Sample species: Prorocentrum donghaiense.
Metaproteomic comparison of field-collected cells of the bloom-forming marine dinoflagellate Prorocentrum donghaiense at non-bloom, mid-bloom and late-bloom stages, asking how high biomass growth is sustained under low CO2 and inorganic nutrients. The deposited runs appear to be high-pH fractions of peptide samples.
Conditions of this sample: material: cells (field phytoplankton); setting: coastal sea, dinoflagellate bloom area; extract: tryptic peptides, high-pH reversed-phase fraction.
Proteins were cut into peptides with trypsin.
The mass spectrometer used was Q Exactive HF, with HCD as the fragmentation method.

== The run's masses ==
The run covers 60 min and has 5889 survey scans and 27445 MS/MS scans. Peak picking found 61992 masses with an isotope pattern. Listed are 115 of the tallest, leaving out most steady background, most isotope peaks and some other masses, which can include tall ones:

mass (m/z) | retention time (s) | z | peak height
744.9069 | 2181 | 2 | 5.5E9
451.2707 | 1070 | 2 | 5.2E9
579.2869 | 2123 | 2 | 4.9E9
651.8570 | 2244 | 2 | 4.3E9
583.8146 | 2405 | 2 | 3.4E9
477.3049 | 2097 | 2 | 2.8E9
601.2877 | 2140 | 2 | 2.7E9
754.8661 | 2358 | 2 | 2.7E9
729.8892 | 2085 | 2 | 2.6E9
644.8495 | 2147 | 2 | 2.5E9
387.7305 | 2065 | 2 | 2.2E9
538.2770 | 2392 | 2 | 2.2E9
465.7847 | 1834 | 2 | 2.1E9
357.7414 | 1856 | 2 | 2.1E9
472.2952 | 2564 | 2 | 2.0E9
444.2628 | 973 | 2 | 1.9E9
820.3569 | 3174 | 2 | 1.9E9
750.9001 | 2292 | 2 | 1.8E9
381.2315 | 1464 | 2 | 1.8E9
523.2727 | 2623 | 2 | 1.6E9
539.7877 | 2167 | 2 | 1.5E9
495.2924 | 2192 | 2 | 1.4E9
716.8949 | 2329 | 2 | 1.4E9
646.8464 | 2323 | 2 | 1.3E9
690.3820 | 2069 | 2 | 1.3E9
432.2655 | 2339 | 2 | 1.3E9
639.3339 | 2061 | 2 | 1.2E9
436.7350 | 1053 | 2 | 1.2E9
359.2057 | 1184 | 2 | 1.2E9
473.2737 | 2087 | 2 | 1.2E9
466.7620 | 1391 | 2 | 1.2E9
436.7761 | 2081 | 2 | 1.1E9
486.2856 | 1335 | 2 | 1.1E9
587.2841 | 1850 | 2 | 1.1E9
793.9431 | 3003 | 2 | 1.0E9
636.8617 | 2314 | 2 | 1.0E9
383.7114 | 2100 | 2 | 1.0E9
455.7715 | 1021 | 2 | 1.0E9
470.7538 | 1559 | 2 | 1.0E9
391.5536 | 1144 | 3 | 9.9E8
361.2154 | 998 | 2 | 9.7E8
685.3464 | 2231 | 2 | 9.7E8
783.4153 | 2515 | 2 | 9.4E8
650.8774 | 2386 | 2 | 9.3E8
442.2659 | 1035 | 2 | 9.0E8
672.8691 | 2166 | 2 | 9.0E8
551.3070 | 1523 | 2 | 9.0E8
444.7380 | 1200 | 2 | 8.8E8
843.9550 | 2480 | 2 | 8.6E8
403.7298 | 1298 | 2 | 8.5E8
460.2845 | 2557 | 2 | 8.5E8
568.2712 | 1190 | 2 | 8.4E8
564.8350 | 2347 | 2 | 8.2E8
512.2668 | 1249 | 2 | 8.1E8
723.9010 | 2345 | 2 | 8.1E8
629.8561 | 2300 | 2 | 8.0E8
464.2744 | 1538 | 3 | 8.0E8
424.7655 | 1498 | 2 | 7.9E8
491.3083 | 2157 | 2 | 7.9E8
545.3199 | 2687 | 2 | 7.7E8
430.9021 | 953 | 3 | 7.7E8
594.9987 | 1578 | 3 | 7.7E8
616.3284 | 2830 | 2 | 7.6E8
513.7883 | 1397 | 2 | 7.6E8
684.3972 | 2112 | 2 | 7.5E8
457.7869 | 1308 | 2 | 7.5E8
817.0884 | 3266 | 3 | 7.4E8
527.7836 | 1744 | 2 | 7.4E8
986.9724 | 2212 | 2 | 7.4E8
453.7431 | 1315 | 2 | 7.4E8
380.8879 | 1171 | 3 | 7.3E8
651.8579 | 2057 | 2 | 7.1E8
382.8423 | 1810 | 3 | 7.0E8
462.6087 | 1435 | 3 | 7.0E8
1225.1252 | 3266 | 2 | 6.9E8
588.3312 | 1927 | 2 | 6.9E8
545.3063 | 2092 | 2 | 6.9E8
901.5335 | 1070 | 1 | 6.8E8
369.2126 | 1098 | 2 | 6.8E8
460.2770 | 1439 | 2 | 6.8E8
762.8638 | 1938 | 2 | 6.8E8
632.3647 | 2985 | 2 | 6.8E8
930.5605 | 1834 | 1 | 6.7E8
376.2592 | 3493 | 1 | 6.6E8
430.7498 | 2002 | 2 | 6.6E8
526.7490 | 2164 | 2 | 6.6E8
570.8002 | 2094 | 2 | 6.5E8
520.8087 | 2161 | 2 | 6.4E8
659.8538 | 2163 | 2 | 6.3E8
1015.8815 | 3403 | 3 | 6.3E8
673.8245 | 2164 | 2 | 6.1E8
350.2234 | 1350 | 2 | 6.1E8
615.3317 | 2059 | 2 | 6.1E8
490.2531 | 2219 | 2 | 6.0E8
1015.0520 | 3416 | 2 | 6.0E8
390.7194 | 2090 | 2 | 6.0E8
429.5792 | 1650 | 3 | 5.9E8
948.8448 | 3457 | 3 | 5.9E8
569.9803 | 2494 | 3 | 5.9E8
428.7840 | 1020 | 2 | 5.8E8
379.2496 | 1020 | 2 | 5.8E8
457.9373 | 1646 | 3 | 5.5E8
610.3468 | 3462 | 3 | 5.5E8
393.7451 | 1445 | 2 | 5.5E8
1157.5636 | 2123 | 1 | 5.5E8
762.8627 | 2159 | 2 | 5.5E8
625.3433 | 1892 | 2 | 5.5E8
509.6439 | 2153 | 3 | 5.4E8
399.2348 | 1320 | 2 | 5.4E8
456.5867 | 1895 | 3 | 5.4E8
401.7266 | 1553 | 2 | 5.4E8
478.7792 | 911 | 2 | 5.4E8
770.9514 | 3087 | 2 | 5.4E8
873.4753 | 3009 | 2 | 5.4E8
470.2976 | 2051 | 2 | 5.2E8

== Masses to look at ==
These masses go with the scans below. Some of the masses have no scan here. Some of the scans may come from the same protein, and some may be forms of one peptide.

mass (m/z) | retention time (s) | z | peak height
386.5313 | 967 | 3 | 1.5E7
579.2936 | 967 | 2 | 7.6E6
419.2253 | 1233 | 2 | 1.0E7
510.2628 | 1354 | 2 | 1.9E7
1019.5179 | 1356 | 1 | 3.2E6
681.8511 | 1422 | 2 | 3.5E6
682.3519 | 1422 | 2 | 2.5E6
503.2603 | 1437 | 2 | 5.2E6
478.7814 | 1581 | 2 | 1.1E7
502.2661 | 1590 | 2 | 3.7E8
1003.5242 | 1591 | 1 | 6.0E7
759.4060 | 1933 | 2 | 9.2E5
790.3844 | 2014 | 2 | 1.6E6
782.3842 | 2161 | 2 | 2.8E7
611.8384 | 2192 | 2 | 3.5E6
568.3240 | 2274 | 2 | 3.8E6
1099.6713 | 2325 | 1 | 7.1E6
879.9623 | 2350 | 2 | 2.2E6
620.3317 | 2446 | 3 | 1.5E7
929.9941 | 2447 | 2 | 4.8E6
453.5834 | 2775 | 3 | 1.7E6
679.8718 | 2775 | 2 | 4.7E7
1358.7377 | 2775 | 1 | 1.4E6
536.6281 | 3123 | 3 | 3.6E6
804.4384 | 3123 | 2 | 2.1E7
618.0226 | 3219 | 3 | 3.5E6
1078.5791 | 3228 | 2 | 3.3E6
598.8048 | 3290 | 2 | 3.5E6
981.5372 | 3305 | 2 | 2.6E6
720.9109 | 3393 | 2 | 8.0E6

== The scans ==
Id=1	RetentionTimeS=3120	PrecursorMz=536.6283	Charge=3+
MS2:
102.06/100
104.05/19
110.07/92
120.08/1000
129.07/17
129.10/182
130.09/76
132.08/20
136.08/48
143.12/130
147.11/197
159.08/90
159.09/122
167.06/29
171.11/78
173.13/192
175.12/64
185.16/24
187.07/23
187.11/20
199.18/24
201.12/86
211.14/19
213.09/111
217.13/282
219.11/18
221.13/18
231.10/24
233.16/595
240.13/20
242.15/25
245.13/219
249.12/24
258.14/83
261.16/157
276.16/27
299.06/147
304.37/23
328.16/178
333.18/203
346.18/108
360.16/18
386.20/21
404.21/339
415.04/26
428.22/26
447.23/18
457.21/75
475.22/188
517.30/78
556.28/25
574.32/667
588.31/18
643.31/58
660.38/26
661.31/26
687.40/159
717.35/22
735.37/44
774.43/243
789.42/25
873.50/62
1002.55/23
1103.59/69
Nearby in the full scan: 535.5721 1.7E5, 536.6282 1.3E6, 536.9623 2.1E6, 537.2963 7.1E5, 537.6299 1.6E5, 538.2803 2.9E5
Candidates:
#1 FLPFTEVSLGIAGEK (99%)
Ion assignments: {"102.06": "imm(E)", "120.08": "imm(F)", "129.07": "AG internal", "129.10": "y_1-H2O", "130.09": "y_1-NH3", "143.12": "LG-CO internal", "147.11": "y_1", "159.08": "GE-CO internal", "171.11": "LG internal", "173.13": "SL-CO internal", "187.07": "GE internal", "187.11": "VS internal", "201.12": "SL internal", "211.14": "LP internal", "213.09": "TE-H2O internal", "217.13": "PF-CO internal", "221.13": "FT-CO internal", "231.10": "TE internal", "233.16": "a_2", "242.15": "GIA internal", "245.13": "PF internal", "249.12": "FT internal", "258.14": "y_2-H2O", "261.16": "b_2", "276.16": "y_2", "328.16": "PFT-H2O internal", "333.18": "y_3", "346.18": "PFT internal", "386.20": "y_4-H2O", "404.21": "y_4", "475.22": "PFTE internal", "517.30": "y_5", "574.32": "y_6", "661.31": "PFTEVS internal", "687.40": "y_7", "717.35": "b_6-H2O", "735.37": "b_6", "774.43": "y_8", "873.50": "y_9", "1002.55": "y_10", "1103.59": "y_11"}

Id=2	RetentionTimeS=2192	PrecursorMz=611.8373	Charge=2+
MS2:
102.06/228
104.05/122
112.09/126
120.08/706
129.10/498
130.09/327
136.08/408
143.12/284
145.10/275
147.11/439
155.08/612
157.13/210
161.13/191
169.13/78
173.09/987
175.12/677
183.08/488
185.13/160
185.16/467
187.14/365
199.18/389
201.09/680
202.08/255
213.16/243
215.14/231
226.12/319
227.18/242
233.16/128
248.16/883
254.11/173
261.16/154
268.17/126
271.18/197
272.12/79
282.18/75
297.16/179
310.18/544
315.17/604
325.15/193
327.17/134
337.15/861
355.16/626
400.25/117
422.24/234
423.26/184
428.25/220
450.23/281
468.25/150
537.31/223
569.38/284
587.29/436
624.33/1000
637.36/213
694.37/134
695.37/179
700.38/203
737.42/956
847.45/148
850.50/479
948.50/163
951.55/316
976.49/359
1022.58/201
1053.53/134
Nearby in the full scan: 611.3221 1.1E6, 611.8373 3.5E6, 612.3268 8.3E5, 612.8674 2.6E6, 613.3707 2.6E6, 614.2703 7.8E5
Candidates:
#1 EAATLISNLYK (55%)
#2 EATALISNLYK (20%)
#3 something else (25%)
Ion assignments (best match): {"102.06": "a_1", "129.10": "y_1-H2O", "130.09": "y_1-NH3", "136.08": "imm(Y)", "147.11": "y_1", "173.09": "a_2", "183.08": "b_2-H2O", "201.09": "b_2", "254.11": "b_3-H2O", "272.12": "b_3", "297.16": "ISN-H2O internal", "310.18": "y_2", "315.17": "ISN internal", "355.16": "b_4-H2O", "423.26": "y_3", "428.25": "LISN internal", "468.25": "b_5-H2O", "537.31": "y_4", "624.33": "y_5", "737.42": "y_6", "850.50": "y_7", "951.55": "y_8", "1022.58": "y_9"}

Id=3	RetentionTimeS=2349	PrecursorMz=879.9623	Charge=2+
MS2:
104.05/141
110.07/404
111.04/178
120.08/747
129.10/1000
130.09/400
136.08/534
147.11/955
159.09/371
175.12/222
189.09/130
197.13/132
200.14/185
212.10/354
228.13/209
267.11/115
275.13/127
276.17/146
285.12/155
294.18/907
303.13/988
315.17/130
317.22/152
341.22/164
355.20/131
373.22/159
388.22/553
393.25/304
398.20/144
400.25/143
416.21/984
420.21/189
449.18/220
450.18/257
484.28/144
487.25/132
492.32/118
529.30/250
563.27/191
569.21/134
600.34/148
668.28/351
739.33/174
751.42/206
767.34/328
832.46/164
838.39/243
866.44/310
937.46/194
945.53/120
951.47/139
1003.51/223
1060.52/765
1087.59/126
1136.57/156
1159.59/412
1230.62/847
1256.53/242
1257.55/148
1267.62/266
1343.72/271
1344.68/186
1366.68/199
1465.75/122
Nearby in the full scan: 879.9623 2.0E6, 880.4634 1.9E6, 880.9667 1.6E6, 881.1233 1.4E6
Candidates: no reliable match

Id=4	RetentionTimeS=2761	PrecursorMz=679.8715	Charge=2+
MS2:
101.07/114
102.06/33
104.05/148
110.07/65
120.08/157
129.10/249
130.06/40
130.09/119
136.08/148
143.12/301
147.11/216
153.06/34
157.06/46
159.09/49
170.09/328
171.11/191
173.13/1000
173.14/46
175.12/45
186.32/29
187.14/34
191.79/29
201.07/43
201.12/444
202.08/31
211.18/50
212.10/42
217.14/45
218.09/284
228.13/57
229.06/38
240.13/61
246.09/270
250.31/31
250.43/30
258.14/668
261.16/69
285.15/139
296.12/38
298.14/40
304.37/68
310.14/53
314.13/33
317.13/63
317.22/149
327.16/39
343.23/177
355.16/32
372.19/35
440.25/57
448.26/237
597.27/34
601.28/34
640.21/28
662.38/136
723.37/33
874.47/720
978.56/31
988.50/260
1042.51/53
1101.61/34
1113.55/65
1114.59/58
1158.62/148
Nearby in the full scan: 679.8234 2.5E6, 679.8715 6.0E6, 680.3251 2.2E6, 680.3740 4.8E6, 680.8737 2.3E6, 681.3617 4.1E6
Candidates:
#1 SLGLNPDTIMGLK (99%)
Ion assignments: {"104.05": "imm(M)", "129.10": "y_1-H2O", "130.09": "y_1-NH3", "143.12": "LG-CO internal", "147.11": "y_1", "171.11": "LG internal", "173.13": "a_2", "201.12": "b_2", "212.10": "NP internal", "228.13": "LN internal", "240.13": "b_3-H2O", "258.14": "b_3", "285.15": "GLN internal", "296.12": "PDT-H2O internal", "314.13": "PDT internal", "317.22": "y_3", "448.26": "y_4", "662.38": "y_6", "874.47": "y_8", "988.50": "y_9", "1042.51": "b_10", "1101.61": "y_10", "1158.62": "y_11"}

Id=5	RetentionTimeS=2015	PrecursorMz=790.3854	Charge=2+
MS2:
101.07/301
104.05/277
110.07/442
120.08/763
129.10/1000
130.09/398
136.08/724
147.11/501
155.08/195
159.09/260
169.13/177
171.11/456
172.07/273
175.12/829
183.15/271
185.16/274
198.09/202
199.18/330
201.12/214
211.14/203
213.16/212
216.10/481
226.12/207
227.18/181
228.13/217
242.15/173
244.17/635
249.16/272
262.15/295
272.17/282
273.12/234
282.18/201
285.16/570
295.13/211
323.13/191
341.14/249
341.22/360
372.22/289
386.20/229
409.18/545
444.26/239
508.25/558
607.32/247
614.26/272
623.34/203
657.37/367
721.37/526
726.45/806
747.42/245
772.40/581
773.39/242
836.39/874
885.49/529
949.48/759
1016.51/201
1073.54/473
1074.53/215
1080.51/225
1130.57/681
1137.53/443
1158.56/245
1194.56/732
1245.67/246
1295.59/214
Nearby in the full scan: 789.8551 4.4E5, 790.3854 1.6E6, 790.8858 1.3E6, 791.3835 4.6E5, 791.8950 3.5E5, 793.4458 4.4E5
Candidates:
#1 IGNTGGMLDNVVM[Oxidation]SR (75%)
#2 something else (25%)
Ion assignments: {"104.05": "imm(M)", "171.11": "b_2", "175.12": "y_1", "198.09": "TGG-H2O internal", "216.10": "TGG internal", "262.15": "y_2", "273.12": "GNT internal", "285.16": "b_3", "386.20": "b_4", "409.18": "y_3", "444.26": "y_4-CH4SO", "508.25": "y_4", "607.32": "y_5", "614.26": "b_7-NH3", "657.37": "y_6-CH4SO", "721.37": "y_6", "836.39": "y_7", "949.48": "y_8", "1016.51": "y_9-CH4SO", "1073.54": "y_10-CH4SO", "1080.51": "y_9", "1137.53": "y_10", "1194.56": "y_11", "1295.59": "y_12"}

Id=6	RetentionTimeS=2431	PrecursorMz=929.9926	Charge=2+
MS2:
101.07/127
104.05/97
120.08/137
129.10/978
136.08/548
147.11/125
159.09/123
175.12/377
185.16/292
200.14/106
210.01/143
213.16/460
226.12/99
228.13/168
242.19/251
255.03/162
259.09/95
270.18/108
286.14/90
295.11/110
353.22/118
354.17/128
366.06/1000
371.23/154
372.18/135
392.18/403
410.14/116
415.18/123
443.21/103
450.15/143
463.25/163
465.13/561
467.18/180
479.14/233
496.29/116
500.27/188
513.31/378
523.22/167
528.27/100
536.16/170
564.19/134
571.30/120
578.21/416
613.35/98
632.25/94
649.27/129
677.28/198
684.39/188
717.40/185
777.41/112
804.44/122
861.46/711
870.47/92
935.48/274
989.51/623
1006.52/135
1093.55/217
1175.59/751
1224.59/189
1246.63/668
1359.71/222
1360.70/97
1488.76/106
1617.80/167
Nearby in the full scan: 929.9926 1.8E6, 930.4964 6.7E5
Candidates:
#1 LKEELAWQGSGFPQLR (99%)
Ion assignments: {"101.07": "imm(Q)", "120.08": "imm(F)", "159.09": "imm(W)", "175.12": "y_1", "242.19": "b_2", "353.22": "b_3-H2O", "354.17": "EEL-H2O internal", "371.23": "b_3", "372.18": "EEL internal", "443.21": "EELA internal", "496.29": "y_4-NH3", "500.27": "b_4", "513.31": "y_4", "613.35": "b_5", "684.39": "b_6", "717.40": "y_6", "804.44": "y_7", "861.46": "y_8", "870.47": "b_7", "989.51": "y_9", "1175.59": "y_10", "1246.63": "y_11", "1359.71": "y_12", "1488.76": "y_13", "1617.80": "y_14"}
Apparently also in the isolation window: LDYMIMSAGTGGTVSGTAK, 2+, precursor 930.45. Ions: y_1 147.11, b_3 392.18, y_5 463.25, b_4 523.22, y_9 777.41, y_11 935.48, y_12 1006.52, y_13 1093.55, y_14 1224.59

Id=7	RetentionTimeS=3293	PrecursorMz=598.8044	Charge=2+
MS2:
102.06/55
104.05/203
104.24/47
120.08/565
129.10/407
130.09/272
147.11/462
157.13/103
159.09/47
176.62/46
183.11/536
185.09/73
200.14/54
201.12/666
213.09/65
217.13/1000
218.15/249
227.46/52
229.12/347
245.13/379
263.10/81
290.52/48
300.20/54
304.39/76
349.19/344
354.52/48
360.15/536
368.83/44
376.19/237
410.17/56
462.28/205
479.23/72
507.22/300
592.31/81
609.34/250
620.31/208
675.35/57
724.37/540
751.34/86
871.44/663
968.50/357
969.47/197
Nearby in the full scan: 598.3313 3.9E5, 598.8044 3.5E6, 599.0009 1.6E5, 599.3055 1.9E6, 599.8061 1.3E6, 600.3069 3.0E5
Candidates:
#1 LDPFDFLMAK (99%)
Ion assignments: {"104.05": "imm(M)", "120.08": "imm(F)", "129.10": "y_1-H2O", "130.09": "y_1-NH3", "147.11": "y_1", "185.09": "DP-CO internal", "200.14": "y_2-H2O", "201.12": "a_2", "213.09": "DP internal", "217.13": "PF-CO internal", "218.15": "y_2", "229.12": "b_2", "245.13": "PF internal", "263.10": "FD internal", "349.19": "y_3", "360.15": "DPF internal", "376.19": "DFL internal", "410.17": "FDF internal", "462.28": "y_4", "507.22": "PFDF internal", "592.31": "y_5-NH3", "609.34": "y_5", "620.31": "PFDFL internal", "724.37": "y_6", "871.44": "y_7", "968.50": "y_8"}

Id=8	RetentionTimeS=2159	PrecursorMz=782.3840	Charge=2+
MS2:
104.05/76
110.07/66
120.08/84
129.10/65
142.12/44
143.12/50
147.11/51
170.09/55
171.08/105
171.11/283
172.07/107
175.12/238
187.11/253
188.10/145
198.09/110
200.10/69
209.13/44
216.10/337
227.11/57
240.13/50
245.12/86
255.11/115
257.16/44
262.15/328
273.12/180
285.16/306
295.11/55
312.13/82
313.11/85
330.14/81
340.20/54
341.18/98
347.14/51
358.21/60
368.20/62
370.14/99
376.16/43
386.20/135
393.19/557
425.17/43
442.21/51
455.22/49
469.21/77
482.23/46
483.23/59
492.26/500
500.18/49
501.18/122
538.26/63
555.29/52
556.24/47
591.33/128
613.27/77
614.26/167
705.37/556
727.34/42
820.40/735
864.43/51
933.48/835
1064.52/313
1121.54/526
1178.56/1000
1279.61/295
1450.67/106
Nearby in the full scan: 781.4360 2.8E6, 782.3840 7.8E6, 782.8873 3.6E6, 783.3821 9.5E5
Candidates:
#1 IGNTGGMLDNVVMSR (75%)
#2 something else (25%)
Ion assignments: {"104.05": "imm(M)", "143.12": "a_2", "171.11": "b_2", "172.07": "GN internal", "175.12": "y_1", "188.10": "NT-CO internal", "198.09": "NT-H2O internal", "216.10": "NT internal", "245.12": "y_2-NH3", "255.11": "GNT-H2O internal", "257.16": "a_3", "262.15": "y_2", "273.12": "GNT internal", "285.16": "b_3", "330.14": "GNTG internal", "347.14": "TGGM internal", "358.21": "a_4", "368.20": "b_4-H2O", "376.16": "y_3-NH3", "386.20": "b_4", "393.19": "y_3", "482.23": "b_6-H2O", "492.26": "y_4", "591.33": "y_5", "613.27": "b_7-H2O", "614.26": "b_7-NH3", "705.37": "y_6", "727.34": "b_8-NH3", "820.40": "y_7", "933.48": "y_8", "1064.52": "y_9", "1121.54": "y_10", "1178.56": "y_11", "1279.61": "y_12", "1450.67": "y_14"}

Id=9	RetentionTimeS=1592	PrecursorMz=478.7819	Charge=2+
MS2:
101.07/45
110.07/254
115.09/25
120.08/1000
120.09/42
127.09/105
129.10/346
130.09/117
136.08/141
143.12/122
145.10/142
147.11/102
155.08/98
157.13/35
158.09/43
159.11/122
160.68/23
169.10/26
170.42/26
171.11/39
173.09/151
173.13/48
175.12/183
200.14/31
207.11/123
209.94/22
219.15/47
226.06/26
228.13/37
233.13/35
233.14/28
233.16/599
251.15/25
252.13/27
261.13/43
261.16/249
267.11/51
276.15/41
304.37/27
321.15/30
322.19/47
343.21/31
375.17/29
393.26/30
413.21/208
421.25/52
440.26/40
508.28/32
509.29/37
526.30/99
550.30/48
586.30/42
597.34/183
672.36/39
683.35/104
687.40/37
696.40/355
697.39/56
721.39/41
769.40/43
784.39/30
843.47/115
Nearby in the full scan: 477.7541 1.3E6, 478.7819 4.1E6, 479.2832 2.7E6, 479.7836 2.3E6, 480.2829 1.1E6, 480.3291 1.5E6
Candidates:
#1 LFVALHEK (99%)
Ion assignments: {"110.07": "imm(H)", "120.08": "imm(F)", "129.10": "y_1-H2O", "130.09": "y_1-NH3", "143.12": "VA-CO internal", "147.11": "y_1", "171.11": "VA internal", "233.16": "a_2", "251.15": "LH internal", "261.16": "b_2", "267.11": "HE internal", "276.15": "y_2", "322.19": "ALH internal", "413.21": "y_3", "421.25": "VALH internal", "508.28": "y_4-H2O", "526.30": "y_4", "597.34": "y_5", "696.40": "y_6", "843.47": "y_7"}

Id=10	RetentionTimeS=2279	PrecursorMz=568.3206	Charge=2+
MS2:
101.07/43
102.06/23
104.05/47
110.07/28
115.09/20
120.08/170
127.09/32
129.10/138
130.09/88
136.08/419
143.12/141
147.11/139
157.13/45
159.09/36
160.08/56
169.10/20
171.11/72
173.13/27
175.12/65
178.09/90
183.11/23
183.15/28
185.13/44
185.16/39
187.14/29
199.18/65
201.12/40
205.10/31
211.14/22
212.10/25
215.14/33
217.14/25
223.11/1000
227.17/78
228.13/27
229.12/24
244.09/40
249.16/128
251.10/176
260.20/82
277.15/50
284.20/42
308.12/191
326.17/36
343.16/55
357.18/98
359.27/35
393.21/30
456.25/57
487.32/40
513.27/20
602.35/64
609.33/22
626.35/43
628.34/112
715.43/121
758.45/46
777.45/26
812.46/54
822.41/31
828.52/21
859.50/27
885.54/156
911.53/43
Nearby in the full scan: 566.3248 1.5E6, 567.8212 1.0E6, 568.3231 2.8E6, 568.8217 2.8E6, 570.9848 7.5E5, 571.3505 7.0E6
Candidates:
#1 SYGIIDQVIK (99%)
Ion assignments: {"101.07": "imm(Q)", "129.10": "y_1-H2O", "130.09": "y_1-NH3", "136.08": "imm(Y)", "143.12": "GI-CO internal", "147.11": "y_1", "171.11": "GI internal", "199.18": "II-CO internal", "201.12": "ID-CO internal", "223.11": "a_2", "227.17": "II internal", "228.13": "QV internal", "229.12": "ID internal", "244.09": "DQ internal", "251.10": "b_2", "260.20": "y_2", "284.20": "GII internal", "308.12": "b_3", "343.16": "DQV internal", "357.18": "IDQ internal", "359.27": "y_3", "456.25": "IDQV internal", "487.32": "y_4", "602.35": "y_5", "715.43": "y_6", "828.52": "y_7", "885.54": "y_8"}

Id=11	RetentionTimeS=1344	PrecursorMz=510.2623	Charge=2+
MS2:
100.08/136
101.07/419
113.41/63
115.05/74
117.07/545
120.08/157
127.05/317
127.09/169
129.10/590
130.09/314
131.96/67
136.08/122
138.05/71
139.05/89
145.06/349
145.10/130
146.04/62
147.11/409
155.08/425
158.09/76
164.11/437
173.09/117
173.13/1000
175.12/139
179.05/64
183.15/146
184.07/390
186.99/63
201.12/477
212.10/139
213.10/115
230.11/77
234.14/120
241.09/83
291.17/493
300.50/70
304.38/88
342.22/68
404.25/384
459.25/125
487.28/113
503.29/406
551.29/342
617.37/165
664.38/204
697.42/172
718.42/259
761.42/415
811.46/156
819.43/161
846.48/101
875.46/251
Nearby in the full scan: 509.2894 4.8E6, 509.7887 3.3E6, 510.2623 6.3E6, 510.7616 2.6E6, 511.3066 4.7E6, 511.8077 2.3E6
Candidates:
#1 GSGGPLM[Oxidation]IGSK (99%)
Ion assignments: {"117.07": "a_2", "127.05": "b_2-H2O", "129.10": "y_1-H2O", "130.09": "y_1-NH3", "145.06": "b_2", "147.11": "y_1", "184.07": "b_3-H2O", "212.10": "GGP internal", "234.14": "y_2", "241.09": "b_4-H2O", "291.17": "y_3", "404.25": "y_4", "487.28": "y_5-CH4SO", "551.29": "y_5", "697.42": "y_7-CH4SO", "761.42": "y_7", "875.46": "y_9"}

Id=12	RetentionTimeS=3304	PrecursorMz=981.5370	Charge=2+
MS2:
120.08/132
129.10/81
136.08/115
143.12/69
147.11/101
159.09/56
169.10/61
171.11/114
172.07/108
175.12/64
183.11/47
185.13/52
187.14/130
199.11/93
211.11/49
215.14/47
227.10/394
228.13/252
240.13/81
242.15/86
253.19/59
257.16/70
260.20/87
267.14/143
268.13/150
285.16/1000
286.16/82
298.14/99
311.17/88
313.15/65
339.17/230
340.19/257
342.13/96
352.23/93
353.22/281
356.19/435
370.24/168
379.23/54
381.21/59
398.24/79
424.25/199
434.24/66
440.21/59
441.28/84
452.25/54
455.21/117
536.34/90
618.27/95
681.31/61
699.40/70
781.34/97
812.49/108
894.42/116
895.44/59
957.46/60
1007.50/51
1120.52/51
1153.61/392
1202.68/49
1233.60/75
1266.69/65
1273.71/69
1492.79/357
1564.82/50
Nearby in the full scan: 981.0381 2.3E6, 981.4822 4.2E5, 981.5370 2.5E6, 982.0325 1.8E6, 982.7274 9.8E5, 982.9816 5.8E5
Candidates:
#1 TLN[Deamidated]GSTLAGATIVVDIWTK as its M+1 isotope (45%)
#2 GAVGLVRGALEGMPRSHVR (15%)
#3 TLNGSTLAGATIVVDIWTK as its M+2 isotope (5%)
#4 something else (35%)
Ion assignments (best match): {"129.10": "y_1-H2O", "147.11": "y_1", "159.09": "imm(W)", "187.14": "a_2", "215.14": "b_2", "434.24": "y_3", "1202.68": "y_11", "1273.71": "y_12"}

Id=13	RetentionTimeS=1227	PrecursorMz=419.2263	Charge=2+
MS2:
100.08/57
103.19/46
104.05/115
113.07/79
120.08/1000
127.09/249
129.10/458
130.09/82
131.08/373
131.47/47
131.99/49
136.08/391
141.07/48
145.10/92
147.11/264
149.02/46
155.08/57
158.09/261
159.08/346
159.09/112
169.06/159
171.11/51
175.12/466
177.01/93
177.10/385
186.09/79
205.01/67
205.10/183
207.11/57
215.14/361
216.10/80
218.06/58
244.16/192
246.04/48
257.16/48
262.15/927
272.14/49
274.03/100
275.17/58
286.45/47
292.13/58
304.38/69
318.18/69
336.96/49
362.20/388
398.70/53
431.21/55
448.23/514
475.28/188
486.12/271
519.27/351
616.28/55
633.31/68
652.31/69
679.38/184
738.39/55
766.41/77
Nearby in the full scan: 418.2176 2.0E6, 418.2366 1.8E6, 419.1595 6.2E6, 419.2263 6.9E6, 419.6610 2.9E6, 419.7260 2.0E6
Candidates:
#1 ASGFLSQK (98%)
Ion assignments: {"120.08": "imm(F)", "129.10": "y_1-H2O", "130.09": "y_1-NH3", "131.08": "a_2", "141.07": "b_2-H2O", "147.11": "y_1", "159.08": "b_2", "216.10": "b_3", "257.16": "y_2-H2O", "275.17": "y_2", "292.13": "SGF internal", "318.18": "GFL internal", "362.20": "y_3", "475.28": "y_4", "679.38": "y_6", "766.41": "y_7"}

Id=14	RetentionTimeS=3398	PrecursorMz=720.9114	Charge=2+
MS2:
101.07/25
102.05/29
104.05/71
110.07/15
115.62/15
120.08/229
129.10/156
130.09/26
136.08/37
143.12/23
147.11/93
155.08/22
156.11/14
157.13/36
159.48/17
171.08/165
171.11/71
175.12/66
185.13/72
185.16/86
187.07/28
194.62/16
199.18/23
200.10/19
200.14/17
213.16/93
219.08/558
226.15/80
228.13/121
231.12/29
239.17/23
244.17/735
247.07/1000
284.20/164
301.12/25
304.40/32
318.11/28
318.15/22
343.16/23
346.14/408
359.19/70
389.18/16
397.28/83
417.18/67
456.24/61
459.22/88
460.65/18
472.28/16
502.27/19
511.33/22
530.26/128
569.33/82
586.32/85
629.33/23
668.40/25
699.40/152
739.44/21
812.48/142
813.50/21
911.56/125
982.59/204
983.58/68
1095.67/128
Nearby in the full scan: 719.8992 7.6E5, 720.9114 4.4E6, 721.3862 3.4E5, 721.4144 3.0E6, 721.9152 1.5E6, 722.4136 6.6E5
Candidates: unknown

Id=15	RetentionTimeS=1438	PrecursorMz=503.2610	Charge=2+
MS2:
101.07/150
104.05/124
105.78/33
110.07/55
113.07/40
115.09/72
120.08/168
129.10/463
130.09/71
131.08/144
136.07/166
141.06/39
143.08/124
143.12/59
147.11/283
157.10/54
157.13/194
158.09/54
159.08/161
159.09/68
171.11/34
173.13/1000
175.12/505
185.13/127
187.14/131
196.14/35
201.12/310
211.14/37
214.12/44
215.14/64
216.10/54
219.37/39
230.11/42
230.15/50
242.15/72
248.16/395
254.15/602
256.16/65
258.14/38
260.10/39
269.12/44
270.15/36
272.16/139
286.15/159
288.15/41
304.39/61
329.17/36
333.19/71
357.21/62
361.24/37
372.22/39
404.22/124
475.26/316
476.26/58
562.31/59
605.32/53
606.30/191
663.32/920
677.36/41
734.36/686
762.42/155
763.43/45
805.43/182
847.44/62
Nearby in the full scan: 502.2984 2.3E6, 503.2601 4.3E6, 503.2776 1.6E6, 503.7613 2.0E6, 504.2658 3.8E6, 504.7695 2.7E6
Candidates:
#1 ASLAGMAAASR (99%)
Ion assignments: {"104.05": "imm(M)", "115.09": "AA-CO internal", "131.08": "a_2", "141.06": "b_2-H2O", "143.08": "AA internal", "157.13": "LA-CO internal", "158.09": "y_1-NH3", "159.08": "b_2", "173.13": "SL-CO internal", "175.12": "y_1", "185.13": "LA internal", "201.12": "SL internal", "214.12": "AAA internal", "230.11": "AAS internal", "242.15": "LAG internal", "254.15": "b_3-H2O", "260.10": "AGM internal", "272.16": "b_3", "333.19": "y_3", "404.22": "y_4", "475.26": "y_5", "606.30": "y_6", "663.32": "y_7", "734.36": "y_8", "847.44": "y_9"}

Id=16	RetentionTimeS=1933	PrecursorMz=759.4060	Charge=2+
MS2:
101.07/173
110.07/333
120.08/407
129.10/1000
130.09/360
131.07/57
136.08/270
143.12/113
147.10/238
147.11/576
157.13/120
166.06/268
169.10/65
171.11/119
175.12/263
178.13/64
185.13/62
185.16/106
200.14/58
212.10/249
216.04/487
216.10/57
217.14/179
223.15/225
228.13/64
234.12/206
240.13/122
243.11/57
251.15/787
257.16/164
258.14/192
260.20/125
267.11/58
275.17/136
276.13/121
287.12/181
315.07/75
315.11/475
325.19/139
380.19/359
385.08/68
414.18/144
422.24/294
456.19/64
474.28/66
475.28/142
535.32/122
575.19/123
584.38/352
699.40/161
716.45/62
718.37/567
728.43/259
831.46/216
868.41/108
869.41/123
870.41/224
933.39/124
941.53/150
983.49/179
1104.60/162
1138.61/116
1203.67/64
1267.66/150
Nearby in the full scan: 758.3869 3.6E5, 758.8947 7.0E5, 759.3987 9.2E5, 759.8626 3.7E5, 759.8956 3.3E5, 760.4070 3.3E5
Candidates:
#1 LHEYQAQIIFQK (99%)
Ion assignments: {"101.07": "imm(Q)", "110.07": "imm(H)", "120.08": "imm(F)", "129.10": "y_1-H2O", "130.09": "y_1-NH3", "136.08": "imm(Y)", "147.11": "y_1", "223.15": "a_2", "251.15": "b_2", "257.16": "y_2-H2O", "258.14": "y_2-NH3", "275.17": "y_2", "380.19": "b_3", "422.24": "y_3", "535.32": "y_4", "870.41": "b_7", "983.49": "b_8", "1138.61": "y_9", "1267.66": "y_10"}

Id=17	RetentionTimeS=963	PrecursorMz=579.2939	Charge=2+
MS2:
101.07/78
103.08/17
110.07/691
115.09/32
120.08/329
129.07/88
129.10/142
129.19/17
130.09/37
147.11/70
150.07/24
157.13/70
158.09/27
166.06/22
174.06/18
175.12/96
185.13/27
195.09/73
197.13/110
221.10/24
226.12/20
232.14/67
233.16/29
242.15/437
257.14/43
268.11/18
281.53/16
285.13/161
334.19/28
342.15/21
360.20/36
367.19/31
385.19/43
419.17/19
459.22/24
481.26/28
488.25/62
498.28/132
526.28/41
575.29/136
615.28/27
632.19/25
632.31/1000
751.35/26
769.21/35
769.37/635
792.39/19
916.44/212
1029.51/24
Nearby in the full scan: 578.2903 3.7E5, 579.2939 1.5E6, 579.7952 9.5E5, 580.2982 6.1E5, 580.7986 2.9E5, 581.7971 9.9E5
Candidates:
#1 GALFHGSQQGR (99%)
Ion assignments: {"101.07": "a_2", "110.07": "imm(H)", "120.08": "imm(F)", "129.07": "b_2", "157.13": "AL-CO internal", "158.09": "y_1-NH3", "175.12": "y_1", "185.13": "AL internal", "195.09": "HG internal", "232.14": "y_2", "242.15": "b_3", "257.14": "FH-CO internal", "285.13": "FH internal", "360.20": "y_3", "385.19": "y_7²⁺", "488.25": "y_4", "498.28": "a_5", "526.28": "b_5", "575.29": "y_5", "615.28": "y_6-NH3", "632.31": "y_6", "751.35": "y_7-H2O", "769.37": "y_7", "916.44": "y_8"}

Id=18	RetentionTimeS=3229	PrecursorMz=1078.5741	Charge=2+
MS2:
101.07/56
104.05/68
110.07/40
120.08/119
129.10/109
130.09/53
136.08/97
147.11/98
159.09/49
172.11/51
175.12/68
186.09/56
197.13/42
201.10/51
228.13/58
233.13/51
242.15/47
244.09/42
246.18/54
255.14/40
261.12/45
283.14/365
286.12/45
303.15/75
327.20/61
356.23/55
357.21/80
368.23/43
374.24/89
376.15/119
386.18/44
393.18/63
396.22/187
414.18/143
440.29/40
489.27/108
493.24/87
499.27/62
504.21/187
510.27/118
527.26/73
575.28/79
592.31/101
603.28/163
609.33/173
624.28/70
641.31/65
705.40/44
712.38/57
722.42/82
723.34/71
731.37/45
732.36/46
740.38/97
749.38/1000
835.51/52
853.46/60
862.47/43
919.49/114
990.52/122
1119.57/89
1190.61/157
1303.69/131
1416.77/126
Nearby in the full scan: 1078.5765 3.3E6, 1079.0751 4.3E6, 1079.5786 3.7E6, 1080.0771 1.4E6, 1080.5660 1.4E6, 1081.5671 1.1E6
Candidates: no reliable match

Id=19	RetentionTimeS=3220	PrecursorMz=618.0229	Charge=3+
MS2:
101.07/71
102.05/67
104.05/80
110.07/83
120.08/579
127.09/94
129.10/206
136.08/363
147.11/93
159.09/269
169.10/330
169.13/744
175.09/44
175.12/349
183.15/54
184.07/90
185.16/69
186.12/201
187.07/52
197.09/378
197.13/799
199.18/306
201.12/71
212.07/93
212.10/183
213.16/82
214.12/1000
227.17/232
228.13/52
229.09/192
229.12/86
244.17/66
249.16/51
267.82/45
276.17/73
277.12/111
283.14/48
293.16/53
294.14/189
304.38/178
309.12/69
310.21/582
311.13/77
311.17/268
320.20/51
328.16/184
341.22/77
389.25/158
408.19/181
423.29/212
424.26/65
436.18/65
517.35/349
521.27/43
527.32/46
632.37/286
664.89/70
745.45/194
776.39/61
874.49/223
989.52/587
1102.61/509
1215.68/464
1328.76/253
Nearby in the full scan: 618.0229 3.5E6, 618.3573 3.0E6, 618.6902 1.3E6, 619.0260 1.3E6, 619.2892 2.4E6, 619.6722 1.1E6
Candidates:
#1 VNNPVILLDEIDKLTR (99%)
Ion assignments: {"102.05": "imm(E)", "169.13": "PV-CO internal", "175.12": "y_1", "185.16": "VI-CO internal", "186.12": "a_2", "197.09": "b_2-NH3", "197.13": "PV internal", "199.18": "IL-CO internal", "201.12": "LD-CO internal", "212.10": "NP internal", "213.16": "VI internal", "214.12": "b_2", "227.17": "IL internal", "229.09": "NN internal", "229.12": "LD internal", "276.17": "y_2", "310.21": "PVI internal", "311.13": "b_3-NH3", "311.17": "NPV internal", "328.16": "b_3", "389.25": "y_3", "408.19": "b_4-NH3", "423.29": "PVIL internal", "424.26": "NPVI internal", "517.35": "y_4", "632.37": "y_5", "664.89": "y_11²⁺", "745.45": "y_6", "874.49": "y_7", "989.52": "y_8", "1102.61": "y_9", "1215.68": "y_10", "1328.76": "y_11"}

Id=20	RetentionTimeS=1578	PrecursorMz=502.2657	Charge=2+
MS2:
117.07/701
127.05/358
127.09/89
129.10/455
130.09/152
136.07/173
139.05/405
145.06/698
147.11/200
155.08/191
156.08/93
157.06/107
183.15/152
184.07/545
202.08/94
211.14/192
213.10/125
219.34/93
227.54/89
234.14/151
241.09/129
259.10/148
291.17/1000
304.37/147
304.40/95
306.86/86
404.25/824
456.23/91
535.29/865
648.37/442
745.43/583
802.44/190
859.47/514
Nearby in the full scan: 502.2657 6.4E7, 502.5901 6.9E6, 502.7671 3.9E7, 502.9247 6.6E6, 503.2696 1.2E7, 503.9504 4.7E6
Against scan 11, this peptide measures about 15.99 Da lighter. Shared peaks include that scan's b_2, y_1, y_2, y_3 and y_4. Moved by the same mass: that scan's y_5 to 535.29, y_7 to 745.43, y_9 to 859.47.
Candidates:
#1 GSGGPLMIGSK (99%)
Ion assignments: {"117.07": "a_2", "127.05": "b_2-H2O", "127.09": "GP-CO internal", "129.10": "y_1-H2O", "130.09": "y_1-NH3", "145.06": "b_2", "147.11": "y_1", "155.08": "GP internal", "183.15": "PL-CO internal", "184.07": "b_3-H2O", "202.08": "b_3", "211.14": "PL internal", "234.14": "y_2", "241.09": "b_4-H2O", "259.10": "b_4", "291.17": "y_3", "404.25": "y_4", "535.29": "y_5", "648.37": "y_6", "745.43": "y_7", "802.44": "y_8", "859.47": "y_9"}

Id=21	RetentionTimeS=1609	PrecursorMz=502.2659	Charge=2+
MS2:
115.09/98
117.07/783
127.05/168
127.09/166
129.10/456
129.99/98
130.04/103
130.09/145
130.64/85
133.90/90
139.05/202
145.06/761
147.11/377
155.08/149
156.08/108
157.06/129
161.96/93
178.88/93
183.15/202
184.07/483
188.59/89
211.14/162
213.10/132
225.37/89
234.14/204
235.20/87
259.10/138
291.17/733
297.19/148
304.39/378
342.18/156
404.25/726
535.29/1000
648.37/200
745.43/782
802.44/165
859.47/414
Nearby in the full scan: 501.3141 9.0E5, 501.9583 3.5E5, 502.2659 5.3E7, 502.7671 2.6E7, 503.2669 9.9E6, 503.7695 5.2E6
The same precursor as scan 20. Recurring here: scan 20's y_2, y_3, y_4, y_5, y_6, y_7, y_8 and y_9.
Candidates:
#1 GSGGPLMIGSK (99%)
Ion assignments: {"117.07": "a_2", "127.05": "b_2-H2O", "127.09": "GP-CO internal", "129.10": "y_1-H2O", "130.09": "y_1-NH3", "145.06": "b_2", "147.11": "y_1", "155.08": "GP internal", "183.15": "PL-CO internal", "184.07": "b_3-H2O", "211.14": "PL internal", "234.14": "y_2", "259.10": "b_4", "291.17": "y_3", "342.18": "PLM internal", "404.25": "y_4", "535.29": "y_5", "648.37": "y_6", "745.43": "y_7", "802.44": "y_8", "859.47": "y_9"}

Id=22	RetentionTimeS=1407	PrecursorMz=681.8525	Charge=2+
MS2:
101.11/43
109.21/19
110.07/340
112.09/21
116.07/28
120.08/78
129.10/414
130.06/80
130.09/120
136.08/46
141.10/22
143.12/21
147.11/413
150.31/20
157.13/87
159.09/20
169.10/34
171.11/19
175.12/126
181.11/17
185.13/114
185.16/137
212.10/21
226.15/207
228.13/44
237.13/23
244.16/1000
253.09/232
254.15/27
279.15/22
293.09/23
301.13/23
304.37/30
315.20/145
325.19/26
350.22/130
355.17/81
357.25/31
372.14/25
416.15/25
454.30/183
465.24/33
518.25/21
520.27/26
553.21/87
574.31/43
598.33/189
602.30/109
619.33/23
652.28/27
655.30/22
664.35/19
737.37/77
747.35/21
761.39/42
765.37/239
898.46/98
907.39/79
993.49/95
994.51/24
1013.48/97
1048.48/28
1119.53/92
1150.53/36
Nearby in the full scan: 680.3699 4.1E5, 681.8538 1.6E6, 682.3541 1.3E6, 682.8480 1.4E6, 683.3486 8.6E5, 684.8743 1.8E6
Candidates:
#1 IVHDHYPWAPK (99%)
Ion assignments: {"101.11": "imm(K)", "110.07": "imm(H)", "129.10": "y_1-H2O", "130.09": "y_1-NH3", "136.08": "imm(Y)", "141.10": "AP-CO internal", "147.11": "y_1", "159.09": "imm(W)", "169.10": "AP internal", "185.16": "a_2", "226.15": "y_2-H2O", "237.13": "VH internal", "244.16": "y_2", "253.09": "HD internal", "301.13": "HY internal", "315.20": "y_3", "350.22": "b_3", "355.17": "PWA internal", "465.24": "b_4", "553.21": "HDHY internal", "574.31": "a_5", "598.33": "y_5", "602.30": "b_5", "737.37": "a_6", "747.35": "b_6-H2O", "761.39": "y_6", "765.37": "b_6", "898.46": "y_7", "1013.48": "y_8", "1048.48": "b_8", "1119.53": "b_9", "1150.53": "y_9"}

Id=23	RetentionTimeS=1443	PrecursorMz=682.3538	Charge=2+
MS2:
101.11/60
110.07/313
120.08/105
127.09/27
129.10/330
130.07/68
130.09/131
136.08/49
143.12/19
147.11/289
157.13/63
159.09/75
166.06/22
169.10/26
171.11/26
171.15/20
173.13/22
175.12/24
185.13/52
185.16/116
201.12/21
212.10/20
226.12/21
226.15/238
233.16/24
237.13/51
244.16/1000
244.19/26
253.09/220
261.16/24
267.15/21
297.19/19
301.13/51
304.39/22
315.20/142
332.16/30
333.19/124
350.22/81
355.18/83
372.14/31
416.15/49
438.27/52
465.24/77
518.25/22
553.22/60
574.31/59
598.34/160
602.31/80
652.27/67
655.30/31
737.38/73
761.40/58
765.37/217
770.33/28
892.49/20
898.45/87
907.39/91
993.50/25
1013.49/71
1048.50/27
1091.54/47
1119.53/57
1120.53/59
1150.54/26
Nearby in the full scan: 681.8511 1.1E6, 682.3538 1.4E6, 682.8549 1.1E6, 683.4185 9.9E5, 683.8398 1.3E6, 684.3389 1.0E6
Candidates:
#1 IVHDHYPWAPK as its M+1 isotope (99%)
Ion assignments: {"101.11": "imm(K)", "110.07": "imm(H)", "129.10": "y_1-H2O", "130.09": "y_1-NH3", "136.08": "imm(Y)", "147.11": "y_1", "159.09": "imm(W)", "169.10": "AP internal", "185.16": "a_2", "226.15": "y_2-H2O", "237.13": "VH internal", "244.16": "y_2", "253.09": "HD internal", "297.19": "y_3-H2O", "301.13": "HY internal", "315.20": "y_3", "350.22": "b_3", "355.18": "PWA internal", "416.15": "DHY internal", "465.24": "b_4", "553.22": "HDHY internal", "574.31": "a_5", "598.34": "y_5", "602.31": "b_5", "737.38": "a_6", "761.40": "y_6", "765.37": "b_6", "898.45": "y_7", "1013.49": "y_8", "1048.50": "b_8", "1091.54": "a_9", "1119.53": "b_9", "1120.53": "b_9+i", "1150.54": "y_9"}

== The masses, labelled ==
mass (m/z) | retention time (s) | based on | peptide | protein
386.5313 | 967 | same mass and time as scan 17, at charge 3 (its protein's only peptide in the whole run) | GALFHGSQQGR | SCP domain-containing protein (A0ABN9XS67) (rests on one peptide)
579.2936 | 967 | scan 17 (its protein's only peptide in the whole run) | GALFHGSQQGR | SCP domain-containing protein (A0ABN9XS67) (rests on one peptide)
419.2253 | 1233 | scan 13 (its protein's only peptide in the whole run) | ASGFLSQK | EF-hand domain-containing protein (A0ABN9QUT7) (rests on one peptide)
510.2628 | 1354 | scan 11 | GSGGPLM[Oxidation]IGSK | Succinate--CoA ligase [ADP-forming] subunit beta, mitochondrial (A0ABN9VWU7)
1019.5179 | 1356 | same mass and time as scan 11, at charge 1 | GSGGPLM[Oxidation]IGSK | Succinate--CoA ligase [ADP-forming] subunit beta, mitochondrial (A0ABN9VWU7)
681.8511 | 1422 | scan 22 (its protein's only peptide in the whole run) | IVHDHYPWAPK | Uncharacterized protein (A0ABN9XW87) (rests on one peptide)
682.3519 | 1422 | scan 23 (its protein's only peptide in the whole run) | IVHDHYPWAPK as its M+1 isotope | Uncharacterized protein (A0ABN9XW87) (rests on one peptide)
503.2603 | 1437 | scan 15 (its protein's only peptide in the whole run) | ASLAGMAAASR | J domain-containing protein (A0ABN9U1Y9) (rests on one peptide)
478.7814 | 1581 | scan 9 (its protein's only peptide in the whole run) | LFVALHEK | Uncharacterized protein (A0ABN9SZ78) (rests on one peptide)
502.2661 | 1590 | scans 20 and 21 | GSGGPLMIGSK | Succinate--CoA ligase [ADP-forming] subunit beta, mitochondrial (A0ABN9VWU7)
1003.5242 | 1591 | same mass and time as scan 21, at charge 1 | GSGGPLMIGSK | Succinate--CoA ligase [ADP-forming] subunit beta, mitochondrial (A0ABN9VWU7)
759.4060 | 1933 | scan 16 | LHEYQAQIIFQK | Succinate--CoA ligase [ADP-forming] subunit beta, mitochondrial (A0ABN9VWU7)
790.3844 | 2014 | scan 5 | IGNTGGMLDNVVM[Oxidation]SR (uncertain) | -
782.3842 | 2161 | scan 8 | IGNTGGMLDNVVMSR (uncertain) | -
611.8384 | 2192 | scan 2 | EAATLISNLYK (uncertain) | -
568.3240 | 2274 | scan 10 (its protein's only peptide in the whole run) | SYGIIDQVIK | ATP-dependent Clp protease proteolytic subunit (A0ABN9XLG2) (rests on one peptide)
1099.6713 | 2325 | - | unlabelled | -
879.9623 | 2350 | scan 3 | unlabelled | -
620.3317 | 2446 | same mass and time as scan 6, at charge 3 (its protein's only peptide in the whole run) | LKEELAWQGSGFPQLR | Uncharacterized protein (A0ABN9WFC4) (rests on one peptide)
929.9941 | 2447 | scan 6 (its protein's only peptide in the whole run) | LKEELAWQGSGFPQLR | Uncharacterized protein (A0ABN9WFC4) (rests on one peptide)
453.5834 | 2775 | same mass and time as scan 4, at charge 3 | SLGLNPDTIMGLK | Uncharacterized protein (A0ABN9Y1K1)
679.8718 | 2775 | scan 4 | SLGLNPDTIMGLK | Uncharacterized protein (A0ABN9Y1K1)
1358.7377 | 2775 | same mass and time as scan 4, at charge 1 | SLGLNPDTIMGLK | Uncharacterized protein (A0ABN9Y1K1)
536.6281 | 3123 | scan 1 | FLPFTEVSLGIAGEK | Uncharacterized protein (A0ABN9Y1K1)
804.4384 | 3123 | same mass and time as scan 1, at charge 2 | FLPFTEVSLGIAGEK | Uncharacterized protein (A0ABN9Y1K1)
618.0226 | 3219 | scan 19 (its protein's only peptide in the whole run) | VNNPVILLDEIDKLTR | ATPase AAA-type core domain-containing protein (A0ABN9RQE8) (rests on one peptide)
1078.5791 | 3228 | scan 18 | unlabelled | -
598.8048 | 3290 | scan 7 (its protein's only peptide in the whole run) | LDPFDFLMAK | Uncharacterized protein (A0ABN9QES3) (rests on one peptide)
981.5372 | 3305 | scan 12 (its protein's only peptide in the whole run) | TLN[Deamidated]GSTLAGATIVVDIWTK as its M+1 isotope (only a guess) | RRM domain-containing protein (A0ABN9RKM9), if the peptide is right (rests on one peptide)
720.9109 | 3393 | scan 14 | unlabelled | -

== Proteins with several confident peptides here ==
- Scans 1 and 4: 2 peptides of Uncharacterized protein (PCOR1329_LOCUS80540, A0ABN9Y1K1, Prorocentrum cordatum). These scans cover residues 146-173 of its 188 residues.
- Scans 11, 16, 20 and 21: 2 peptides of Succinate--CoA ligase [ADP-forming] subunit beta, mitochondrial (PCOR1329_LOCUS61974, A0ABN9VWU7, Prorocentrum cordatum). These scans cover residues 34-45 and 155-165 of its 428 residues.